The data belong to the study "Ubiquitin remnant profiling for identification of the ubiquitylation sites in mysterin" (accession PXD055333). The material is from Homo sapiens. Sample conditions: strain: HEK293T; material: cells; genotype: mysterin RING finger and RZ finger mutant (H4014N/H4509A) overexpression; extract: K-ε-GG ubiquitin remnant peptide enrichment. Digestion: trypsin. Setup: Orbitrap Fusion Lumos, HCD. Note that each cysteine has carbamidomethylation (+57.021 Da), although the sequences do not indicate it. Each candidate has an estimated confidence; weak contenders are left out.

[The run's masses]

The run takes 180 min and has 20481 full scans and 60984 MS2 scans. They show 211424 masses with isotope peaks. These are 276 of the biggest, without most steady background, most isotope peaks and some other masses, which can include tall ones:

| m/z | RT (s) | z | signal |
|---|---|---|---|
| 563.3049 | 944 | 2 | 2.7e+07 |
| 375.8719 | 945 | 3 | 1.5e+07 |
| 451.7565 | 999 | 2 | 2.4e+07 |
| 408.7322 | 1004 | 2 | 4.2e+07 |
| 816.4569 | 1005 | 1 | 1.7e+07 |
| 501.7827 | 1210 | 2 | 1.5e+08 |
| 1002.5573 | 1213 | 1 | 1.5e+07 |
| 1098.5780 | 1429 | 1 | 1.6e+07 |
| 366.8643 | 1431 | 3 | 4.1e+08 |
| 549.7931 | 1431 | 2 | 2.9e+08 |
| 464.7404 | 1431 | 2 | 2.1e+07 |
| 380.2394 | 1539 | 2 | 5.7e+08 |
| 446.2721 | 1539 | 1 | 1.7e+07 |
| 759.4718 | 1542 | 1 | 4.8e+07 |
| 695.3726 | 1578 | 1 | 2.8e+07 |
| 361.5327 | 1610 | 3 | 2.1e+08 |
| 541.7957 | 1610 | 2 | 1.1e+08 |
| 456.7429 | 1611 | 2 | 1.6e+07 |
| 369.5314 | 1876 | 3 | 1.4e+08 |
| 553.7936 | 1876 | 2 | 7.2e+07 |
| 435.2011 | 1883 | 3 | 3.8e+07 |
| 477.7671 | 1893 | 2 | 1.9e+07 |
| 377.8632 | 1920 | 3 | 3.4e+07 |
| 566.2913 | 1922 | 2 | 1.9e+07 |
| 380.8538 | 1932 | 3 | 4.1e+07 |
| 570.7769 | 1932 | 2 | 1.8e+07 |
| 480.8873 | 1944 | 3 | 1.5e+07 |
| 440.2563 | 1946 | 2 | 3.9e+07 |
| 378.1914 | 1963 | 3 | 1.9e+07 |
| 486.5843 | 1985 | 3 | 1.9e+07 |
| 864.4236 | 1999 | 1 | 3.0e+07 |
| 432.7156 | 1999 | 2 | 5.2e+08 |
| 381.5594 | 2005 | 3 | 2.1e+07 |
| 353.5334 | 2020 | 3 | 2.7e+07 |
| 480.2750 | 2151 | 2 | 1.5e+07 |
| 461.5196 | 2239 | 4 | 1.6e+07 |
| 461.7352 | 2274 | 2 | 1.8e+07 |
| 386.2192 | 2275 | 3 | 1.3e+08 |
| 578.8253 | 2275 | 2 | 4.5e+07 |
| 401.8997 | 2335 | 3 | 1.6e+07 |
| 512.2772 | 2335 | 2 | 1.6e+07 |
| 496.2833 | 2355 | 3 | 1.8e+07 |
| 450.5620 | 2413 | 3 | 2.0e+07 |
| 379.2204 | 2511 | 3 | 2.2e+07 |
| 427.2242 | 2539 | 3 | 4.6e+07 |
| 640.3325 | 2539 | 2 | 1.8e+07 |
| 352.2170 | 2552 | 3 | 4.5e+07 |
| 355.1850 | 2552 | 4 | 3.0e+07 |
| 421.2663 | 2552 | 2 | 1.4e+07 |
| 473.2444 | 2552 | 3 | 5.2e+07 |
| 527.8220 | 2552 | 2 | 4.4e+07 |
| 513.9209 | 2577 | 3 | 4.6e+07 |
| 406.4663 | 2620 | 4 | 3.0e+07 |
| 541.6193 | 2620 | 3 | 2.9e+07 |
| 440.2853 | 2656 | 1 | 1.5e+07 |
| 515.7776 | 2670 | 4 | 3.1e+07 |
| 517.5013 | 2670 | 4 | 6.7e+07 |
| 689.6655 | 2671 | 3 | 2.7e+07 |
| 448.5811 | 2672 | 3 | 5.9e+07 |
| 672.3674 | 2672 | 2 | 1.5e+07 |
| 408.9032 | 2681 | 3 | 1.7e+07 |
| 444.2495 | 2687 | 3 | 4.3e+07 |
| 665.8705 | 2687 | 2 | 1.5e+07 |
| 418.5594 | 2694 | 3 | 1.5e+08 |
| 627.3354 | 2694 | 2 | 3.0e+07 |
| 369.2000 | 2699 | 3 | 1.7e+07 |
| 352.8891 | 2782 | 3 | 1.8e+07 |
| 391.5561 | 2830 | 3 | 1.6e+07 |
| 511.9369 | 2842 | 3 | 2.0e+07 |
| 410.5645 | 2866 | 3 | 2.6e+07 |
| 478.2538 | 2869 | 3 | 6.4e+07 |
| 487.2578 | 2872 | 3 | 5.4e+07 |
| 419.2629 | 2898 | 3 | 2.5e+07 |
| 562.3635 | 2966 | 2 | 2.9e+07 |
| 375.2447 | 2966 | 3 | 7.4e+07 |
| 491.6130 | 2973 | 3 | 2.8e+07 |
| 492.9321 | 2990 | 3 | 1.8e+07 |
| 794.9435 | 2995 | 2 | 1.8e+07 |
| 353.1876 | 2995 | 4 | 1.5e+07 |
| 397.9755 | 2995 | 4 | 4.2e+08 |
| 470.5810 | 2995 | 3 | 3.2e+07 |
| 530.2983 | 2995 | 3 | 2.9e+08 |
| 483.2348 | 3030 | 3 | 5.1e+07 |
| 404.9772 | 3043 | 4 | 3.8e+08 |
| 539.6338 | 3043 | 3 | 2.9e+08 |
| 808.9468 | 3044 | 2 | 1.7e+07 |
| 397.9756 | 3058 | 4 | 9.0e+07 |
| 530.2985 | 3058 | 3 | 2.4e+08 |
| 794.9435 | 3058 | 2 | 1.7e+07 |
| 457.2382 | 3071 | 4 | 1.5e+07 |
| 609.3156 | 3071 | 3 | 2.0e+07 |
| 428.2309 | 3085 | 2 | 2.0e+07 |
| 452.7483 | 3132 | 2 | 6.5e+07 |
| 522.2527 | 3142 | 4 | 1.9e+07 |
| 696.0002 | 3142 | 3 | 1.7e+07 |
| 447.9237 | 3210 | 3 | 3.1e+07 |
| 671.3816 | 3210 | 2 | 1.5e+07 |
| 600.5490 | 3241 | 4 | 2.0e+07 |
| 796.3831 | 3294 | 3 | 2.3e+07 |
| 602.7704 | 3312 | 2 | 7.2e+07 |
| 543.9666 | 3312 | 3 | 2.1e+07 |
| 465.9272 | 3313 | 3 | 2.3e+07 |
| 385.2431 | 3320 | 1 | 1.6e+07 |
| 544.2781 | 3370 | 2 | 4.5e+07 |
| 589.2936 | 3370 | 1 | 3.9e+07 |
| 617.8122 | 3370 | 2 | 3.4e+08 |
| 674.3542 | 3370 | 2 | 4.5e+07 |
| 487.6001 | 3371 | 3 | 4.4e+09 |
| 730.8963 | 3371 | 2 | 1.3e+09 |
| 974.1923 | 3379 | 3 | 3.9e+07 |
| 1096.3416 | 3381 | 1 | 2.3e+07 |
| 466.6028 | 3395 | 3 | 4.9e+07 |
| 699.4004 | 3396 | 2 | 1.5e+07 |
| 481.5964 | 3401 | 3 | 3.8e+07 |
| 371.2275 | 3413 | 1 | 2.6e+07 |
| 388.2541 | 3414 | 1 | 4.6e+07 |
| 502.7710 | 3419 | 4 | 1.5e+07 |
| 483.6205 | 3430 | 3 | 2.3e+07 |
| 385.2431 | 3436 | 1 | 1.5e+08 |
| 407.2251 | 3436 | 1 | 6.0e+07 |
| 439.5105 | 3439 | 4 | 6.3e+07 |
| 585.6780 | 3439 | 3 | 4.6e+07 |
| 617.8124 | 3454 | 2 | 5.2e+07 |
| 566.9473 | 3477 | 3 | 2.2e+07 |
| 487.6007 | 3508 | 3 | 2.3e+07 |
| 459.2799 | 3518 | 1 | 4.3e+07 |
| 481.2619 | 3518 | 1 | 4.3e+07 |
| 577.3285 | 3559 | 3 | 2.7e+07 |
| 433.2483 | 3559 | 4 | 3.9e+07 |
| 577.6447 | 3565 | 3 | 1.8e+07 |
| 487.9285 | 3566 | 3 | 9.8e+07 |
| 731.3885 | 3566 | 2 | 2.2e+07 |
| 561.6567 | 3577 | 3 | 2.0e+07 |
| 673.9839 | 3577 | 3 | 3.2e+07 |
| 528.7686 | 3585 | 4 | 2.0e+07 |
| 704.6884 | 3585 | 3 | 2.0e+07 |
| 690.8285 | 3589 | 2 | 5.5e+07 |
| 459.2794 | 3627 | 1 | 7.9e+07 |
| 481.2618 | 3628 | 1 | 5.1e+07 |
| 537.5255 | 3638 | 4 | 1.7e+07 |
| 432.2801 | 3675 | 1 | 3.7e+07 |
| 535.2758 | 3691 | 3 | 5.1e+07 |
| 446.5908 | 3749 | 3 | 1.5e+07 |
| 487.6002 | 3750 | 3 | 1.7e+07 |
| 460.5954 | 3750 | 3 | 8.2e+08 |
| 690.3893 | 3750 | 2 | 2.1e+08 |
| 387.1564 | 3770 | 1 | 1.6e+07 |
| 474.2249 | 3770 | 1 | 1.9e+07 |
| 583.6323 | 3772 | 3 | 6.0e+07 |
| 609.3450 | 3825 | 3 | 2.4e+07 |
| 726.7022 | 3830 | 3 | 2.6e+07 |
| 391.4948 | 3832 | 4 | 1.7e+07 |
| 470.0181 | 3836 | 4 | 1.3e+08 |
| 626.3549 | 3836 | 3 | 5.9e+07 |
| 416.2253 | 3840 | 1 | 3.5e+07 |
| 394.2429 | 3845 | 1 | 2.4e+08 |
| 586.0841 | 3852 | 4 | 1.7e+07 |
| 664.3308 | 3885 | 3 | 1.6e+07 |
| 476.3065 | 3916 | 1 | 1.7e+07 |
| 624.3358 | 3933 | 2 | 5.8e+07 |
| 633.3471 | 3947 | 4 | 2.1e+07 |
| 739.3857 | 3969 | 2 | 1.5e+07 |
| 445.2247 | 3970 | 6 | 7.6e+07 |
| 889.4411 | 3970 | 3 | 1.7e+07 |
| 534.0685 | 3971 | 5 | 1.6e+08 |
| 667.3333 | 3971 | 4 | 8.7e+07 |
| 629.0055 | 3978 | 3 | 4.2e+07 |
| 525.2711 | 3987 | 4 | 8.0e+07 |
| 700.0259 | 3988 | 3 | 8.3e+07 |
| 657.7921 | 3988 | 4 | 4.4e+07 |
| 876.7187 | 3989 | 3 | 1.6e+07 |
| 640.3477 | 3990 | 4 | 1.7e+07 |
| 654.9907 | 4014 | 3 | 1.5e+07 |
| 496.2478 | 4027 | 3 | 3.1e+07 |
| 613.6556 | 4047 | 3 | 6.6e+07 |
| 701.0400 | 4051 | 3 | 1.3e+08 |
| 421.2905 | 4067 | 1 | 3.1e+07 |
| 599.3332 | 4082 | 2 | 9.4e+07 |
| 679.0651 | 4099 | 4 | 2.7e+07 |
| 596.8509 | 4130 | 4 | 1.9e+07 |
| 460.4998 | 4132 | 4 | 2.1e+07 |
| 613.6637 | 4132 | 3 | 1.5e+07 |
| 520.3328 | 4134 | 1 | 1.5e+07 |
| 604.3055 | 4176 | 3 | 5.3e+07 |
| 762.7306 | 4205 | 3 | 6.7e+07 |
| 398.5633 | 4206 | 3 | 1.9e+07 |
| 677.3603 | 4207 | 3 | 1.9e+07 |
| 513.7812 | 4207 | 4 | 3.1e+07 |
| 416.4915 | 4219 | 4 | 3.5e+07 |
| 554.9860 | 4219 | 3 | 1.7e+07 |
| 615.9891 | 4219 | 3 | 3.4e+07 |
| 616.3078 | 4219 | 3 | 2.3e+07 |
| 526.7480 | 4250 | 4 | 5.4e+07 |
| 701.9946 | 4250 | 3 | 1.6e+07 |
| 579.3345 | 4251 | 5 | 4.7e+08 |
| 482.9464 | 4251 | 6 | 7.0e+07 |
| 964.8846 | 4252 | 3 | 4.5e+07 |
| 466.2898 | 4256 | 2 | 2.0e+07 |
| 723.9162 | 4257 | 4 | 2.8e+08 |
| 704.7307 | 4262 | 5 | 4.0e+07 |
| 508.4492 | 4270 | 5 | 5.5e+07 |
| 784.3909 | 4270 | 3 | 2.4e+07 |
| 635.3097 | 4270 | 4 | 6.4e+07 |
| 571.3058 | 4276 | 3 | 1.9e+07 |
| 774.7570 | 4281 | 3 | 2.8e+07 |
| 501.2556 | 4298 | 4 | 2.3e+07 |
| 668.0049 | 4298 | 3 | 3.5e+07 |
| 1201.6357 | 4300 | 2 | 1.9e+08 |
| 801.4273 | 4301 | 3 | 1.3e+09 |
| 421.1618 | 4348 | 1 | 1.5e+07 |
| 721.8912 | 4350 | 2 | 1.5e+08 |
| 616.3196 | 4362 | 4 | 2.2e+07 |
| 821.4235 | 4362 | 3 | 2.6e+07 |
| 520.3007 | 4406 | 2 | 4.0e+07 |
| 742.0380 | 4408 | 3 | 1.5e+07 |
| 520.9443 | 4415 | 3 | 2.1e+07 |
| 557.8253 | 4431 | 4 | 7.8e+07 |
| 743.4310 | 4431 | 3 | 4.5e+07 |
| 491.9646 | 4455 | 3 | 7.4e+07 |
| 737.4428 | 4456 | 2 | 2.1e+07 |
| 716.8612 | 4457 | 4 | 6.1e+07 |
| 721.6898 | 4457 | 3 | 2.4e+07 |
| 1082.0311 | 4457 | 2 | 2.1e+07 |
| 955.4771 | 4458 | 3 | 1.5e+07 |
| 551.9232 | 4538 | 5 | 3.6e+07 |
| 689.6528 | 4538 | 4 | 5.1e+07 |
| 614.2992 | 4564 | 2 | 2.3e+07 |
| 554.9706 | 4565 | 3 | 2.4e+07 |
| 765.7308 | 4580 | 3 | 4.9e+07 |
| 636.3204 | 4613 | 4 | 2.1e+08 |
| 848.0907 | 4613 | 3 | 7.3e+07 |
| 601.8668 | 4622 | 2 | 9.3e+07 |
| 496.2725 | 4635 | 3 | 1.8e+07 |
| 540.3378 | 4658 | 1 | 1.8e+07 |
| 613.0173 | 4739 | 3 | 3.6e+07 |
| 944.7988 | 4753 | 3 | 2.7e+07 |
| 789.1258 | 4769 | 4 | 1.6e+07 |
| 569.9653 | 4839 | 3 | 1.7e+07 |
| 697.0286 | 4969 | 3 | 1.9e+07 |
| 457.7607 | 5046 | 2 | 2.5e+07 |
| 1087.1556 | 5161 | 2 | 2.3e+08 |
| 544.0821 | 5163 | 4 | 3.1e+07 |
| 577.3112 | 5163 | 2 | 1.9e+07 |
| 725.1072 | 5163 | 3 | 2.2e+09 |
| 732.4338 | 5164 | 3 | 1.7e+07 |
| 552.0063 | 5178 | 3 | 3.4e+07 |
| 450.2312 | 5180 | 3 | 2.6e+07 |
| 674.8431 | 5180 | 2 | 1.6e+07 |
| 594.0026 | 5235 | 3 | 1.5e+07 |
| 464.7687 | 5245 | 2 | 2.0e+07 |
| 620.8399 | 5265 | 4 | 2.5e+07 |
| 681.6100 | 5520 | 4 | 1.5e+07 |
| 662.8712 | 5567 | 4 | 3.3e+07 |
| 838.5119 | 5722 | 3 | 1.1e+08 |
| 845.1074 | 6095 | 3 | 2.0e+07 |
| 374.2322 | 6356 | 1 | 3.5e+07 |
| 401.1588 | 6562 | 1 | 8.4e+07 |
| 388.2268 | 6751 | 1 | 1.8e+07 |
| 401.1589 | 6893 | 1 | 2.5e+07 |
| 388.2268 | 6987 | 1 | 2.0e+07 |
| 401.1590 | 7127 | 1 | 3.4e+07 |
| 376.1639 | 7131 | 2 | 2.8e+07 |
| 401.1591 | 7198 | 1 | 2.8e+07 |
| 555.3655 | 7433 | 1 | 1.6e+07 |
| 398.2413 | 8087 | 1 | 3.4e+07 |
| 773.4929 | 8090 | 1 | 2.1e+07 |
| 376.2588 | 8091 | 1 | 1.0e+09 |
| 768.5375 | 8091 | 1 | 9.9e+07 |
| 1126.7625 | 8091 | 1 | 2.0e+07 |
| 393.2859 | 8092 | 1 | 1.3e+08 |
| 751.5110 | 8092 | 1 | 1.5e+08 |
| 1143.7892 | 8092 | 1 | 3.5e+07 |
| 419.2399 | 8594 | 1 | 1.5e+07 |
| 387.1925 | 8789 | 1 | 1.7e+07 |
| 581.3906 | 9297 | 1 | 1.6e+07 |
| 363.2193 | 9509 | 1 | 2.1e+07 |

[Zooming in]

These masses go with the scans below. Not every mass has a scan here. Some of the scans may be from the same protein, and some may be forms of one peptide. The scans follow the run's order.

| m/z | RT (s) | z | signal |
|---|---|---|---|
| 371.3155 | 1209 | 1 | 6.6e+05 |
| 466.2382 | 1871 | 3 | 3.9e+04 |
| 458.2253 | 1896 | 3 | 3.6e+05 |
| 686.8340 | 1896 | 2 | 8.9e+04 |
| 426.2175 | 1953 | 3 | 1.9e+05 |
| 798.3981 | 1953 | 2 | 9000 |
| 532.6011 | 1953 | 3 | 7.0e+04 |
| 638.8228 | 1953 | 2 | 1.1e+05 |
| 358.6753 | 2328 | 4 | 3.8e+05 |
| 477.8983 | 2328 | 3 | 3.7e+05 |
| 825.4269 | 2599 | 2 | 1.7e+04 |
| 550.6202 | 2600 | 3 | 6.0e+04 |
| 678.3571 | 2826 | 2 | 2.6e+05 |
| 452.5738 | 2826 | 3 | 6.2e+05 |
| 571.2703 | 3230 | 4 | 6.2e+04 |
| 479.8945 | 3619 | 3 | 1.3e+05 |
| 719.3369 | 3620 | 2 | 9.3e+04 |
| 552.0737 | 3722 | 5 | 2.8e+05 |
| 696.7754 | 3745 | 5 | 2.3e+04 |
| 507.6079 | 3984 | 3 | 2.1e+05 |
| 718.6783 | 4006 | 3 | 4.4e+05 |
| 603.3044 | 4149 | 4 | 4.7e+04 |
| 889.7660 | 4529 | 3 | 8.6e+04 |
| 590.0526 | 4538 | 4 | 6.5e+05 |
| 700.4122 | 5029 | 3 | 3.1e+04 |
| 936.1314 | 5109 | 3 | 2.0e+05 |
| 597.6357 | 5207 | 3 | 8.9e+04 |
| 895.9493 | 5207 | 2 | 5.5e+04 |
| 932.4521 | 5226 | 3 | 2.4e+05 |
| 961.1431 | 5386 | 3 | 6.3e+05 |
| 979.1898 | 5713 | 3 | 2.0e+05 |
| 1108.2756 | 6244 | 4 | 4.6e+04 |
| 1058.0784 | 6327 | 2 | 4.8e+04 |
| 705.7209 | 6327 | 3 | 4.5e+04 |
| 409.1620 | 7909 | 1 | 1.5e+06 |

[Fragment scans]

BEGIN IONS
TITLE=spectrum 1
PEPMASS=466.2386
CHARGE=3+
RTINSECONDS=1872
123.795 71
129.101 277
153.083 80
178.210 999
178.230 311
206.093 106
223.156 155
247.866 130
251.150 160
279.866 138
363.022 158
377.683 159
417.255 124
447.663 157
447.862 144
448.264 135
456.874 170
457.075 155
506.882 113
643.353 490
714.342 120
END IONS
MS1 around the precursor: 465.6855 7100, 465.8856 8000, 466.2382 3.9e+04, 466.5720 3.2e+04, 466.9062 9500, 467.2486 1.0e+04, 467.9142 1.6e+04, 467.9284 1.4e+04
Interpretation: HLMEKDPEK(gg)R
Reliability: probable, 90%
Also possible: none close
Source protein: Calcium/calmodulin-dependent protein kinase type 1 (CAMK1, Q14012)
Ion assignments:
a2	223.156
b2	251.150
b6++	377.683
y2	417.255
y4	643.353

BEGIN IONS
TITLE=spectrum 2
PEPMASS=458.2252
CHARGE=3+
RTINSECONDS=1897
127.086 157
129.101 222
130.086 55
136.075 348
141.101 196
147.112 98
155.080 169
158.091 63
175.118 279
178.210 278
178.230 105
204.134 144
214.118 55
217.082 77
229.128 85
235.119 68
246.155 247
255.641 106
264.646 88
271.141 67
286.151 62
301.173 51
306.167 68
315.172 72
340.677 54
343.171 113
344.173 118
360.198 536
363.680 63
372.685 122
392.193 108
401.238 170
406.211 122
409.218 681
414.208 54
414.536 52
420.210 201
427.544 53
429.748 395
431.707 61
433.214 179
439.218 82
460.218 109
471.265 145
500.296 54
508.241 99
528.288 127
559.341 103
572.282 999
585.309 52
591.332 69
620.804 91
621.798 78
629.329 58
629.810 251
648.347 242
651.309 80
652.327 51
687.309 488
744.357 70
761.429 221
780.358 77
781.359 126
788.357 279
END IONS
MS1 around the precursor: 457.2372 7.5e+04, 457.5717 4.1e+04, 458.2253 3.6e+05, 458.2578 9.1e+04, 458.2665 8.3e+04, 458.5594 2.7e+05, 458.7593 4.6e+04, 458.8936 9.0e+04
Interpretation: REGK(gg)TDYYAR
Reliability: secure, 99%
Also possible: none close
Source protein: Large ribosomal subunit protein uL18 (RPL5, P46777)
Ion assignments:
Imm-Y	136.075
y1-NH3	158.091
y1	175.118
y2-NH3	229.128
y2	246.155
b2	286.151
b3	343.171
y3-NH3	392.193
y3	409.218
y4	572.282
b4	585.309
y5	687.309
y6	788.357

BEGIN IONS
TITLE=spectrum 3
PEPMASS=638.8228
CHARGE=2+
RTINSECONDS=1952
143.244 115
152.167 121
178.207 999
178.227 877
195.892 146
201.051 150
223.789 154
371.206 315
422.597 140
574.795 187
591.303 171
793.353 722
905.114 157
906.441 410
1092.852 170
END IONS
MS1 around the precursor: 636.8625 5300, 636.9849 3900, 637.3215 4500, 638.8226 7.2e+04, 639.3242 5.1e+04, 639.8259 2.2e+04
Interpretation: AGK(gg)ITDEEATK
Reliability: probable, 90%
Also possible: none close
Source protein: ATP-dependent 6-phosphofructokinase, muscle type (PFKM, P08237)
Ion assignments:
b3	371.206
y9++	574.795
y7	793.353
y8	906.441

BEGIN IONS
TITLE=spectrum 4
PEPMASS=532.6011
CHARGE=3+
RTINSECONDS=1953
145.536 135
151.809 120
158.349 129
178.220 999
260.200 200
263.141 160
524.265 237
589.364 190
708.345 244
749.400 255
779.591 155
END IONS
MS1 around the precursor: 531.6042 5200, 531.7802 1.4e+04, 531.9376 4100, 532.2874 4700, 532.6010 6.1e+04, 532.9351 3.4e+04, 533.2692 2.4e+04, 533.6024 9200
Interpretation: KTEVCQTCSK(gg)LK
Reliability: probable, 85%
Also possible: none close
Source protein: Pre-mRNA-splicing factor RBM22 (RBM22, Q9NW64)
Ion assignments:
y2	260.200
y4	589.364
y5	749.400

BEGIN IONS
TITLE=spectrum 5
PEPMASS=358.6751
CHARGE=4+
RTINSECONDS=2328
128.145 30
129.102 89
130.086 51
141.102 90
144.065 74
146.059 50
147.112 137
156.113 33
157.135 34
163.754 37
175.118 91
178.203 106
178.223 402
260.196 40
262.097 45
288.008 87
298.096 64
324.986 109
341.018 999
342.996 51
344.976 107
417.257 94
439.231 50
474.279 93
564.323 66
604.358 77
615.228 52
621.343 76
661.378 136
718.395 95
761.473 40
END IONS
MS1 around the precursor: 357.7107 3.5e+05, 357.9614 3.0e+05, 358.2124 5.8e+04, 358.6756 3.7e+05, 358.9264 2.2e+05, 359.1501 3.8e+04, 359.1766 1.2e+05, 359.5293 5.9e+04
Interpretation: VDTCHTPFGK(gg)R
Reliability: probable, 90%
Also possible: none close
Source protein: DNA mismatch repair protein Msh6 (MSH6, P52701)
Ion assignments:
y1	175.118
y2	417.257
y3	474.279
y4	621.343
y5	718.395

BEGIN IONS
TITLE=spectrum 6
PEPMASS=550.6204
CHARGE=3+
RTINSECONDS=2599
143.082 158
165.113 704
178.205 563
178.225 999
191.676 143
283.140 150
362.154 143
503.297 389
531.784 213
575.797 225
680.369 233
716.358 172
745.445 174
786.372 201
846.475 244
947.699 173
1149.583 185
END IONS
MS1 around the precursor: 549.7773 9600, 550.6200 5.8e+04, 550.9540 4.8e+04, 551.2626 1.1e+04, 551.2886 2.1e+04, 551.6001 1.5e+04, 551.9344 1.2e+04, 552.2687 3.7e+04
Interpretation: QATSISSETK(gg)NTLR
Reliability: probable, 90%
Also possible: none close
Source protein: DNA mismatch repair protein Msh6 (MSH6, P52701)
Ion assignments:
b3-H2O	283.140
y4	503.297
y8++	531.784
y5	745.445
b8-H2O	786.372
y6	846.475
y9	1149.583

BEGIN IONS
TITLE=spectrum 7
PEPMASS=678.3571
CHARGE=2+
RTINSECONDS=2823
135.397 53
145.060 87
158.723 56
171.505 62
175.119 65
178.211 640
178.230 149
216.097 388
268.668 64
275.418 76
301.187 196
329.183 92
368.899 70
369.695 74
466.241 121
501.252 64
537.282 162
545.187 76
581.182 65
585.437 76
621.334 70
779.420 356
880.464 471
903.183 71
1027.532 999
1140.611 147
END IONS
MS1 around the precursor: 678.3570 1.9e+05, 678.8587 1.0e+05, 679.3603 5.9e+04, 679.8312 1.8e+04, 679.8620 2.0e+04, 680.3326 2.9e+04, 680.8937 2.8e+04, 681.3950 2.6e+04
Interpretation: SGAIFTK(gg)AYQR
Reliability: secure, 99%
Also possible: none close
Source protein: DNA mismatch repair protein Msh6 (MSH6, P52701)
Ion assignments:
b2	145.060
y1	175.119
b3	216.097
a4	301.187
b4	329.183
y3	466.241
y4	537.282
y5	779.420
y6	880.464
y7	1027.532
y8	1140.611

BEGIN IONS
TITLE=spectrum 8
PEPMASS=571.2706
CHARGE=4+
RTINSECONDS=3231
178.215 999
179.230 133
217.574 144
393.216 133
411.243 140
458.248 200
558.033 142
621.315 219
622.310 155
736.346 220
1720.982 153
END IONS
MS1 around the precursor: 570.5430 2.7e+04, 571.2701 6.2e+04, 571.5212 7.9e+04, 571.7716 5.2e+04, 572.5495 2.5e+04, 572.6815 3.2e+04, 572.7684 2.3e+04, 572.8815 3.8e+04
Interpretation: RFPGYDSESK(gg)EFNAEVHR
Reliability: probable, 90%
Also possible: none close
Source protein: Large ribosomal subunit protein uL18 (RPL5, P46777)
Ion assignments:
y3	411.243
b4	458.248
b5	621.315
y9++	622.310
b6	736.346

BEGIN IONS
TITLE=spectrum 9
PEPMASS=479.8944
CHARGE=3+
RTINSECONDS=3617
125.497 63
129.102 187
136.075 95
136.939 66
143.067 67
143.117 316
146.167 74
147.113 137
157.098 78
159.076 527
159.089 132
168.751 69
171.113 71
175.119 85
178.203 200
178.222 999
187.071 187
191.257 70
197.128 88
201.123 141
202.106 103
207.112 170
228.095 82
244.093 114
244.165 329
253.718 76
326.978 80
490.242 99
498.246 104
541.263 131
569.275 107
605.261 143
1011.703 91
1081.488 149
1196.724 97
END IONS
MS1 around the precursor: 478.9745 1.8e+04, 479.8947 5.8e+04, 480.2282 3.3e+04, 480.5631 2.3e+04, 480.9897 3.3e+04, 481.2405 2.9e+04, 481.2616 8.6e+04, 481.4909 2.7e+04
Interpretation: DAGLSFK(gg)DDMPK
Reliability: secure, 99%
Also possible: none close
Source protein: Pre-mRNA-splicing factor RBM22 (RBM22, Q9NW64)
Ion assignments:
y1-H2O	129.102
y1	147.113
a2	159.076
b2	187.071
b3	244.093
y2	244.165
y4	490.242
y8++	541.263
y5	605.261
y8	1081.488

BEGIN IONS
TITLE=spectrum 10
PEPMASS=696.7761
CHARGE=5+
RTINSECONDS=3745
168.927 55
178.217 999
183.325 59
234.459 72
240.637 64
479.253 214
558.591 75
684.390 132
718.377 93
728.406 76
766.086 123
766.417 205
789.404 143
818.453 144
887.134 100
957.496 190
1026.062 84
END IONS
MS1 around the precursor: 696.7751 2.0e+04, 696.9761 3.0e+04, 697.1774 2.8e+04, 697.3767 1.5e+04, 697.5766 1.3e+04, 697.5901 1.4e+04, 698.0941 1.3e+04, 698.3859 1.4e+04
Interpretation: LLAHVRPPVSK(gg)SGSHTVAVMNVGAPAAGMNAAVR
Reliability: uncertain, 60%
Also possible: none close
Source protein: ATP-dependent 6-phosphofructokinase, muscle type (PFKM, P08237), if the peptide is right
Ion assignments:
y10++	479.253
b19+++	684.390
y7	718.377
b21+++	766.086
b21+++ isotope	766.417
y8	789.404
y10	957.496

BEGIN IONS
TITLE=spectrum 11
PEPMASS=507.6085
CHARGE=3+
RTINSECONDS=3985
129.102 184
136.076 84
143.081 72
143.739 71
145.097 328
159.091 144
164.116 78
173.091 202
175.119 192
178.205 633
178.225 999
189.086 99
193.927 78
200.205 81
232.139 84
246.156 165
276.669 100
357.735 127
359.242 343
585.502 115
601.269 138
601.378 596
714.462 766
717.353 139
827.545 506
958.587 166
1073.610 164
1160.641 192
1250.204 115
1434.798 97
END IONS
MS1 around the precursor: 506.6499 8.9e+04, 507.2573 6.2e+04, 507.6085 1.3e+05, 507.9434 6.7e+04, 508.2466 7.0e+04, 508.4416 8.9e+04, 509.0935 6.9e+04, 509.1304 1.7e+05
Interpretation: ATSTSDMLLK(gg)LAR
Reliability: secure, 99%
Also possible: none close
Source protein: Pre-mRNA-splicing factor RBM22 (RBM22, Q9NW64)
Ion assignments:
a2	145.097
b2	173.091
y1	175.119
internal TS	189.086
y2	246.156
y5++	357.735
y3	359.242
y4	601.378
y5	714.462
y6	827.545
y7	958.587
y8	1073.610
y9	1160.641

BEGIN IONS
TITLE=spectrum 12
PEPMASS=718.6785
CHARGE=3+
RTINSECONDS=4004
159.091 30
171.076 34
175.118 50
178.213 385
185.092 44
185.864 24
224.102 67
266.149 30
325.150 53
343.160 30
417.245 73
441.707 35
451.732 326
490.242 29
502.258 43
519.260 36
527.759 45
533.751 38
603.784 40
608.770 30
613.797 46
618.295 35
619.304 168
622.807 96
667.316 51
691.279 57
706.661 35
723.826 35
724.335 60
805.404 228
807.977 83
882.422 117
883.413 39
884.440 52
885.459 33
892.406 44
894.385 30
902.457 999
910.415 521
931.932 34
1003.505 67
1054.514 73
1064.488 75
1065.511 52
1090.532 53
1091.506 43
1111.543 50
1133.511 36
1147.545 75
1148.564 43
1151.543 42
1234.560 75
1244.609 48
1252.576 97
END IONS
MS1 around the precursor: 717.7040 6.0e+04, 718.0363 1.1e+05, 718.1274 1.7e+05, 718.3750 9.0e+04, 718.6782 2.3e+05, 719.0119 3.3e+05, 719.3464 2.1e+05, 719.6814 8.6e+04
Interpretation: GGSGLSHAGWPGSTPSVSDLER
Reliability: secure, 99%
Also possible: none close
Source protein: TANK-binding kinase 1-binding protein 1 (TBKBP1, A7MCY6)
Ion assignments:
Imm-W	159.091
y1	175.118
internal PS	185.092
internal PGST	343.160
y3	417.245
y8++	451.732
y9++	502.258
y12-H2O++	613.797
y5	619.304
y12++	622.807
b8	667.316
b9	724.335
y7	805.404
a10	882.422
y17-NH3++	883.413
y8-H2O	884.440
b10-H2O	892.406
y8	902.457
b10	910.415
y9	1003.505
b12	1064.488
y10	1090.532
b13-H2O	1133.511
b14-H2O	1234.560
y12	1244.609
b14	1252.576

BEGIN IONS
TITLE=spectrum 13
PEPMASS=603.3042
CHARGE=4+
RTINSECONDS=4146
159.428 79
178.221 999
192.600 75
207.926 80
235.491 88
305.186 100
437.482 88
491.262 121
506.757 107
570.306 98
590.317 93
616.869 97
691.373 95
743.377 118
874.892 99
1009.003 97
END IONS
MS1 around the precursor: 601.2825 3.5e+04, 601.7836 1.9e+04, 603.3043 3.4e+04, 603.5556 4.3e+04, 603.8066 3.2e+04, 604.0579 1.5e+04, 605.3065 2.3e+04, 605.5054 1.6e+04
Interpretation: VK(gg)LFTAHNNMTNYATVWASK
Reliability: probable, 90%
Also possible: none close
Source protein: ATP-dependent RNA helicase A (DHX9, Q08211)
Ion assignments:
y3	305.186
y4	491.262
b9++	570.306
y6	691.373
b12++	743.377

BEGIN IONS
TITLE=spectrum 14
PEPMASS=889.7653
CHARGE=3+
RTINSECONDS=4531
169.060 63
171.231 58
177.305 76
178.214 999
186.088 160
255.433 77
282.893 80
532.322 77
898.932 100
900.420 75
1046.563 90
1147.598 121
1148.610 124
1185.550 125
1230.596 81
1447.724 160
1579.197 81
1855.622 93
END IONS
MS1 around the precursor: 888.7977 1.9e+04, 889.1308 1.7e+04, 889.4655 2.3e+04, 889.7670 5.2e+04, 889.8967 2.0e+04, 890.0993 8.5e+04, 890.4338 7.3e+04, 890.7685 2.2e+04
Interpretation: GQIEEAGWSYVGGWTGQGGSK(gg)LGTK
Reliability: uncertain, 55%
Also possible: none close
Source protein: ATP-dependent 6-phosphofructokinase, muscle type (PFKM, P08237), if the peptide is right
Ion assignments:
b2-NH3	169.060
b2	186.088
y10	1046.563
y11	1147.598
y11 isotope	1148.610
y14	1447.724

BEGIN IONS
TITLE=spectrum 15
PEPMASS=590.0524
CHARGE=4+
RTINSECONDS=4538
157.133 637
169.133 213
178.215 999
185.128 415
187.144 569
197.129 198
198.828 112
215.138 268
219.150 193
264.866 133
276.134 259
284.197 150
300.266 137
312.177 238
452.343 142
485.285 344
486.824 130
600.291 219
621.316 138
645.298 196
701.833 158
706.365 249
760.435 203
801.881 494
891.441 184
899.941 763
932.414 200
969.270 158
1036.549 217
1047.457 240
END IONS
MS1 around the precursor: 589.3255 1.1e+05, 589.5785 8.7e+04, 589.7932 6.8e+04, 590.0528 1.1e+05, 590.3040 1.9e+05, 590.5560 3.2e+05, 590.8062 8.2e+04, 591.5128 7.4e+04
Interpretation: ALVFQPVAELK(gg)DQTDFEHR
Reliability: secure, 99%
Also possible: none close
Source protein: ATP-dependent 6-phosphofructokinase, muscle type (PFKM, P08237)
Ion assignments:
a2	157.133
internal PV-CO	169.133
b2	185.128
internal PV	197.129
internal FQ	276.134
b3	284.197
y2	312.177
y14+++	600.291
y9++	645.298
y10++	701.833
y12++	801.881
y14-NH3++	891.441
y14++	899.941
y7	932.414
y8	1047.457

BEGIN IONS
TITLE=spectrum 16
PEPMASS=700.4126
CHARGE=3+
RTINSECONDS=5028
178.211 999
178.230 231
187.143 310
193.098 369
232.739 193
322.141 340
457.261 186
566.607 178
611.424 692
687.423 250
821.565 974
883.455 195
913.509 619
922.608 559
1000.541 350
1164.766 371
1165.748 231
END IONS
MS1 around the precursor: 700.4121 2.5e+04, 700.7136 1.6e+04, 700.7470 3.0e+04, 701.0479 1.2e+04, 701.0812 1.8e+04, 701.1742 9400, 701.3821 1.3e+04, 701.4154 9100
Interpretation: GYTLATTQVK(gg)TPIPLLLR
Reliability: probable, 90%
Also possible: none close
Source protein: Helicase SRCAP (SRCAP, Q6ZRS2)
Ion assignments:
a2	193.098
b3	322.141
y5	611.424
y7	821.565
y8	922.608
y9	1164.766

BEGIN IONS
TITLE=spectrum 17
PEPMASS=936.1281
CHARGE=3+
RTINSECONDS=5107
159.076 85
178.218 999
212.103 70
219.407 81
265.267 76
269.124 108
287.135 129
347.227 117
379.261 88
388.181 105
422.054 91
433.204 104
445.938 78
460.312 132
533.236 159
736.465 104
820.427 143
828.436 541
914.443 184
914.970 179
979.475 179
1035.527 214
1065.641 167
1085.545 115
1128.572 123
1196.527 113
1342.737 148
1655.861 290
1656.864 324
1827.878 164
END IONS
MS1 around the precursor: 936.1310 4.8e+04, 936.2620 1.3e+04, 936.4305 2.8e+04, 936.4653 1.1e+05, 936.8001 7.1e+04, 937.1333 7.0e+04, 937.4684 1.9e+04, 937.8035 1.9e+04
Interpretation: GTQTYSVLEGDPSENYSK(gg)YLLSLK
Reliability: secure, 99%
Also possible: none close
Source protein: DNA mismatch repair protein Msh6 (MSH6, P52701)
Ion assignments:
b2	159.076
b3-H2O	269.124
b3	287.135
y3	347.227
b4	388.181
y4	460.312
b5-H2O	533.236
y6	736.465
y13++	828.436
b9	979.475
y17++	1035.527
y8	1065.641
y19++	1128.572
y10	1342.737
y13	1655.861
y13 isotope	1656.864

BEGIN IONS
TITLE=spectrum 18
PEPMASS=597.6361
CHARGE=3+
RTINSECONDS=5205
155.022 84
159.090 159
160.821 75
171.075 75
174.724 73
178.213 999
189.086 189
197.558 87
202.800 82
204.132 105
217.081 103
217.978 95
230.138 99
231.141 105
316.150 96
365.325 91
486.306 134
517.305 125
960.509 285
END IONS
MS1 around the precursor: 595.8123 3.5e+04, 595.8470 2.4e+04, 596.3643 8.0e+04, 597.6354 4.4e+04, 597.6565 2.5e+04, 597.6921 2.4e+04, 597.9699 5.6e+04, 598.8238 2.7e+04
Interpretation: SEWSDLLSDLQK(gg)AGK
Reliability: probable, 85%
Also possible: none close
Source protein: ATP-dependent 6-phosphofructokinase, muscle type (PFKM, P08237)
Ion assignments:
Imm-W	159.090
a2	189.086
y2	204.132
b2	217.081
internal SDL	316.150
y4	517.305
y8	960.509

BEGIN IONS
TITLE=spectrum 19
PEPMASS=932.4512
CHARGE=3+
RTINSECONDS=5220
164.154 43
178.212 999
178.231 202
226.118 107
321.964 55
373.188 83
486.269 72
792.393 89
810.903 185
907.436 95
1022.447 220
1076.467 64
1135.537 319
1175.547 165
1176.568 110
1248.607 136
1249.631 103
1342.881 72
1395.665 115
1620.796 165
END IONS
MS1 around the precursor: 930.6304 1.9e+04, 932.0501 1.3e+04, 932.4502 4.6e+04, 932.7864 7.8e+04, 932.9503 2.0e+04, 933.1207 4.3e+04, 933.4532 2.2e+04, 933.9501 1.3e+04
Interpretation: GATGCGK(gg)TTQVPQFILDDFIQNDR
Reliability: probable, 90%
Also possible: none close
Source protein: ATP-dependent RNA helicase A (DHX9, Q08211)
Ion assignments:
internal PQ	226.118
internal PQF	373.188
internal PQFI	486.269
y6	792.393
y13++	810.903
y7	907.436
y8	1022.447
b10	1076.467
y9	1135.537
b11	1175.547
y10	1248.607
y11	1395.665
y13	1620.796

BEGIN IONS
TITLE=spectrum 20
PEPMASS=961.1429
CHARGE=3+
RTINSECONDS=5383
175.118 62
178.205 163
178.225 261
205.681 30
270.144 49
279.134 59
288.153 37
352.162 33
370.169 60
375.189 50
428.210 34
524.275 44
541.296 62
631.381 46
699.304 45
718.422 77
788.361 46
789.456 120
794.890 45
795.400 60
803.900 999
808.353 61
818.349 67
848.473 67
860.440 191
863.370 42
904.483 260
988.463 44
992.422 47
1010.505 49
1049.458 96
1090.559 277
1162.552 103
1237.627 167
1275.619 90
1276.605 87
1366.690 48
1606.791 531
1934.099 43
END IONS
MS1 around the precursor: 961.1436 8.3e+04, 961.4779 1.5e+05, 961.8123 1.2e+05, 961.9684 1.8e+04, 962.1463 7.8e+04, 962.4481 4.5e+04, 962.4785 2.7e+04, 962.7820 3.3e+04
Interpretation: SSLSCSLQEGLIPGSQFWDASK(gg)TLR
Reliability: secure, 99%
Also possible: none close
Source protein: DNA mismatch repair protein Msh6 (MSH6, P52701)
Ion assignments:
y1	175.118
b3-H2O	270.144
b3	288.153
internal PGSQ	370.169
b4	375.189
internal LQEG	428.210
y4	631.381
y5	718.422
y6	789.456
y13-H2O++	794.890
y13++	803.900
y14++	860.440
y7	904.483
b9	992.422
b10	1049.458
y8	1090.559
b11	1162.552
y9	1237.627
b12	1275.619
y13	1606.791

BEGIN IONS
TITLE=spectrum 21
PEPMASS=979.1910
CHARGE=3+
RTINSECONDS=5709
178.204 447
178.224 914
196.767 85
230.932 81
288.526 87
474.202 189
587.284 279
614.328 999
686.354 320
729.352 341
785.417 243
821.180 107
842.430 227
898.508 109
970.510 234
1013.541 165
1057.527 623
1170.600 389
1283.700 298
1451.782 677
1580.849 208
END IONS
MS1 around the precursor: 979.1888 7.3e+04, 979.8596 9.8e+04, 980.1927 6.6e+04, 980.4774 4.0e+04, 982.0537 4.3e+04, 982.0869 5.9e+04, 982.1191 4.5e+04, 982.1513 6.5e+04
Interpretation: AAMEALVVEVTK(gg)QPAIISQLDPVNER
Reliability: secure, 99%
Also possible: none close
Source protein: ATP-dependent RNA helicase A (DHX9, Q08211)
Ion assignments:
b5	474.202
b6	587.284
y5	614.328
b7	686.354
y6	729.352
b8	785.417
y7	842.430
y8	970.510
b10	1013.541
y9	1057.527
y10	1170.600
y11	1283.700
y13	1451.782

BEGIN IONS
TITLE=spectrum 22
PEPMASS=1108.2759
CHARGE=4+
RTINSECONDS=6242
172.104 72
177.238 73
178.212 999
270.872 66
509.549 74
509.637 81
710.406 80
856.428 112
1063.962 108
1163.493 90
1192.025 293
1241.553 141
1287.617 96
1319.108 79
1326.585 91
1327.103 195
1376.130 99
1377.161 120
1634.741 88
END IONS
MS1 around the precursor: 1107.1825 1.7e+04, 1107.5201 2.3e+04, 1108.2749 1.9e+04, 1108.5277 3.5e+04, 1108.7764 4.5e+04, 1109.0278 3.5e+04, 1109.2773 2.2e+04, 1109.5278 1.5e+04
Interpretation: ITDEEATK(gg)SSYLNIVGLVGSIDNDFCGTDMTIGTDSALHR
Reliability: uncertain, 60%
Also possible: none close
Source protein: ATP-dependent 6-phosphofructokinase, muscle type (PFKM, P08237), if the peptide is right
Ion assignments:
y8	856.428
y21++	1163.493
y22++	1192.025
y23++	1241.553
y25++	1326.585
y26++	1376.130
y15	1634.741

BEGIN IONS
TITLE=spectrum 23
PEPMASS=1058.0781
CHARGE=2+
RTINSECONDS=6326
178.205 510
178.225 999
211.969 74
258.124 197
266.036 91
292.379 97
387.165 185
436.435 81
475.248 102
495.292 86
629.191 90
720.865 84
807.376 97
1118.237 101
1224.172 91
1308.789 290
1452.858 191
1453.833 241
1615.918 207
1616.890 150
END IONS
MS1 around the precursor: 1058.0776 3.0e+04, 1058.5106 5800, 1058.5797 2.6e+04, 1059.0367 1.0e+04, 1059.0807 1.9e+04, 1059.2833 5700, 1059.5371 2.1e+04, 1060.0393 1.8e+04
Interpretation: AWELYGSPNALVLLIAQEK
Reliability: probable, 90%
Also possible: none close
Source protein: Glutathione synthetase (GSS, P48637)
Ion assignments:
b2	258.124
b3	387.165
y4	475.248
internal PNALV	495.292
b7	807.376
y12	1308.789
y14	1452.858
y15	1615.918

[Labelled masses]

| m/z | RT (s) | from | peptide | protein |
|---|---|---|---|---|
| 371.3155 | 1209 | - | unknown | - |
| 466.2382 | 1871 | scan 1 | HLMEKDPEK(gg)R | CAMK1 |
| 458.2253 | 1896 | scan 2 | REGK(gg)TDYYAR | RPL5 |
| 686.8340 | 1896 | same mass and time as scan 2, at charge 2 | REGK(gg)TDYYAR | RPL5 |
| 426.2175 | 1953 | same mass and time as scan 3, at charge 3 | AGK(gg)ITDEEATK | PFKM |
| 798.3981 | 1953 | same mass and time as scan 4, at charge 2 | KTEVCQTCSK(gg)LK | RBM22 |
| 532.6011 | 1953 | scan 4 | KTEVCQTCSK(gg)LK | RBM22 |
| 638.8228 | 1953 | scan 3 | AGK(gg)ITDEEATK | PFKM |
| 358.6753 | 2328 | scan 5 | VDTCHTPFGK(gg)R | MSH6 |
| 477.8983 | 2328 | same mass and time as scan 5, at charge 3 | VDTCHTPFGK(gg)R | MSH6 |
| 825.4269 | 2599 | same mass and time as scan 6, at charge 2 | QATSISSETK(gg)NTLR | MSH6 |
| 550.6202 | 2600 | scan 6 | QATSISSETK(gg)NTLR | MSH6 |
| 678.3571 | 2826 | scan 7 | SGAIFTK(gg)AYQR | MSH6 |
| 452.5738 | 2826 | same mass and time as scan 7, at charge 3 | SGAIFTK(gg)AYQR | MSH6 |
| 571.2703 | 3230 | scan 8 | RFPGYDSESK(gg)EFNAEVHR | RPL5 |
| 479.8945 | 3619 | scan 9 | DAGLSFK(gg)DDMPK | RBM22 |
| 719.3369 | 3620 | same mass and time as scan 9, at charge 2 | DAGLSFK(gg)DDMPK | RBM22 |
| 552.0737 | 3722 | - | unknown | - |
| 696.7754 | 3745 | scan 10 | LLAHVRPPVSK(gg)SGSHTVAVMNVGAPAAGMNAAVR (uncertain) | PFKM, if the peptide is right |
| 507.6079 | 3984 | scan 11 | ATSTSDMLLK(gg)LAR | RBM22 |
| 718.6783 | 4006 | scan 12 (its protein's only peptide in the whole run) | GGSGLSHAGWPGSTPSVSDLER | TBKBP1 (rests on one peptide) |
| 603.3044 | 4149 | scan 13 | VK(gg)LFTAHNNMTNYATVWASK | DHX9 |
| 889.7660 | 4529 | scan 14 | GQIEEAGWSYVGGWTGQGGSK(gg)LGTK (uncertain) | PFKM, if the peptide is right |
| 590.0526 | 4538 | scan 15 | ALVFQPVAELK(gg)DQTDFEHR | PFKM |
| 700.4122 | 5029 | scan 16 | GYTLATTQVK(gg)TPIPLLLR | SRCAP |
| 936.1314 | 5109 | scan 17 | GTQTYSVLEGDPSENYSK(gg)YLLSLK | MSH6 |
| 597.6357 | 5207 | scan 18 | SEWSDLLSDLQK(gg)AGK | PFKM |
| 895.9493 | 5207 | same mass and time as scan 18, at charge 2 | SEWSDLLSDLQK(gg)AGK | PFKM |
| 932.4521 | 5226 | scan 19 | GATGCGK(gg)TTQVPQFILDDFIQNDR | DHX9 |
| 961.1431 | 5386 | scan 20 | SSLSCSLQEGLIPGSQFWDASK(gg)TLR | MSH6 |
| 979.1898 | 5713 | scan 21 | AAMEALVVEVTK(gg)QPAIISQLDPVNER | DHX9 |
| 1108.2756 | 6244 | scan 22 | ITDEEATK(gg)SSYLNIVGLVGSIDNDFCGTDMTIGTDSALHR (uncertain) | PFKM, if the peptide is right |
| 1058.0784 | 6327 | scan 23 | AWELYGSPNALVLLIAQEK | GSS |
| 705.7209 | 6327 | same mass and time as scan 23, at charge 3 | AWELYGSPNALVLLIAQEK | GSS |
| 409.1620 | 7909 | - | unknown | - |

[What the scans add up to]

- Scans 2 and 8: 2 peptides of Large ribosomal subunit protein uL18 (RPL5, P46777). These scans cover residues 24-33 and 179-196 of its 297 residues.
- Scans 3, 15 and 18: 3 peptides of ATP-dependent 6-phosphofructokinase, muscle type (PFKM, P08237). These scans cover residues 130-152 and 717-735 of its 780 residues. Scans 10, 14 and 22 may belong here too.
- Scans 4, 9 and 11: 3 peptides of Pre-mRNA-splicing factor RBM22 (RBM22, Q9NW64). These scans cover residues 67-78, 98-109 and 140-152 of its 420 residues.
- Scans 5, 6, 7, 17 and 20: 5 peptides of DNA mismatch repair protein Msh6 (MSH6, P52701). These scans cover residues 325-338, 520-543, 611-635, 722-732 and 762-772 of its 1360 residues.
- Scans 13, 19 and 21: 3 peptides of ATP-dependent RNA helicase A (DHX9, Q08211). These scans cover residues 411-434, 736-755 and 1105-1130 of its 1270 residues.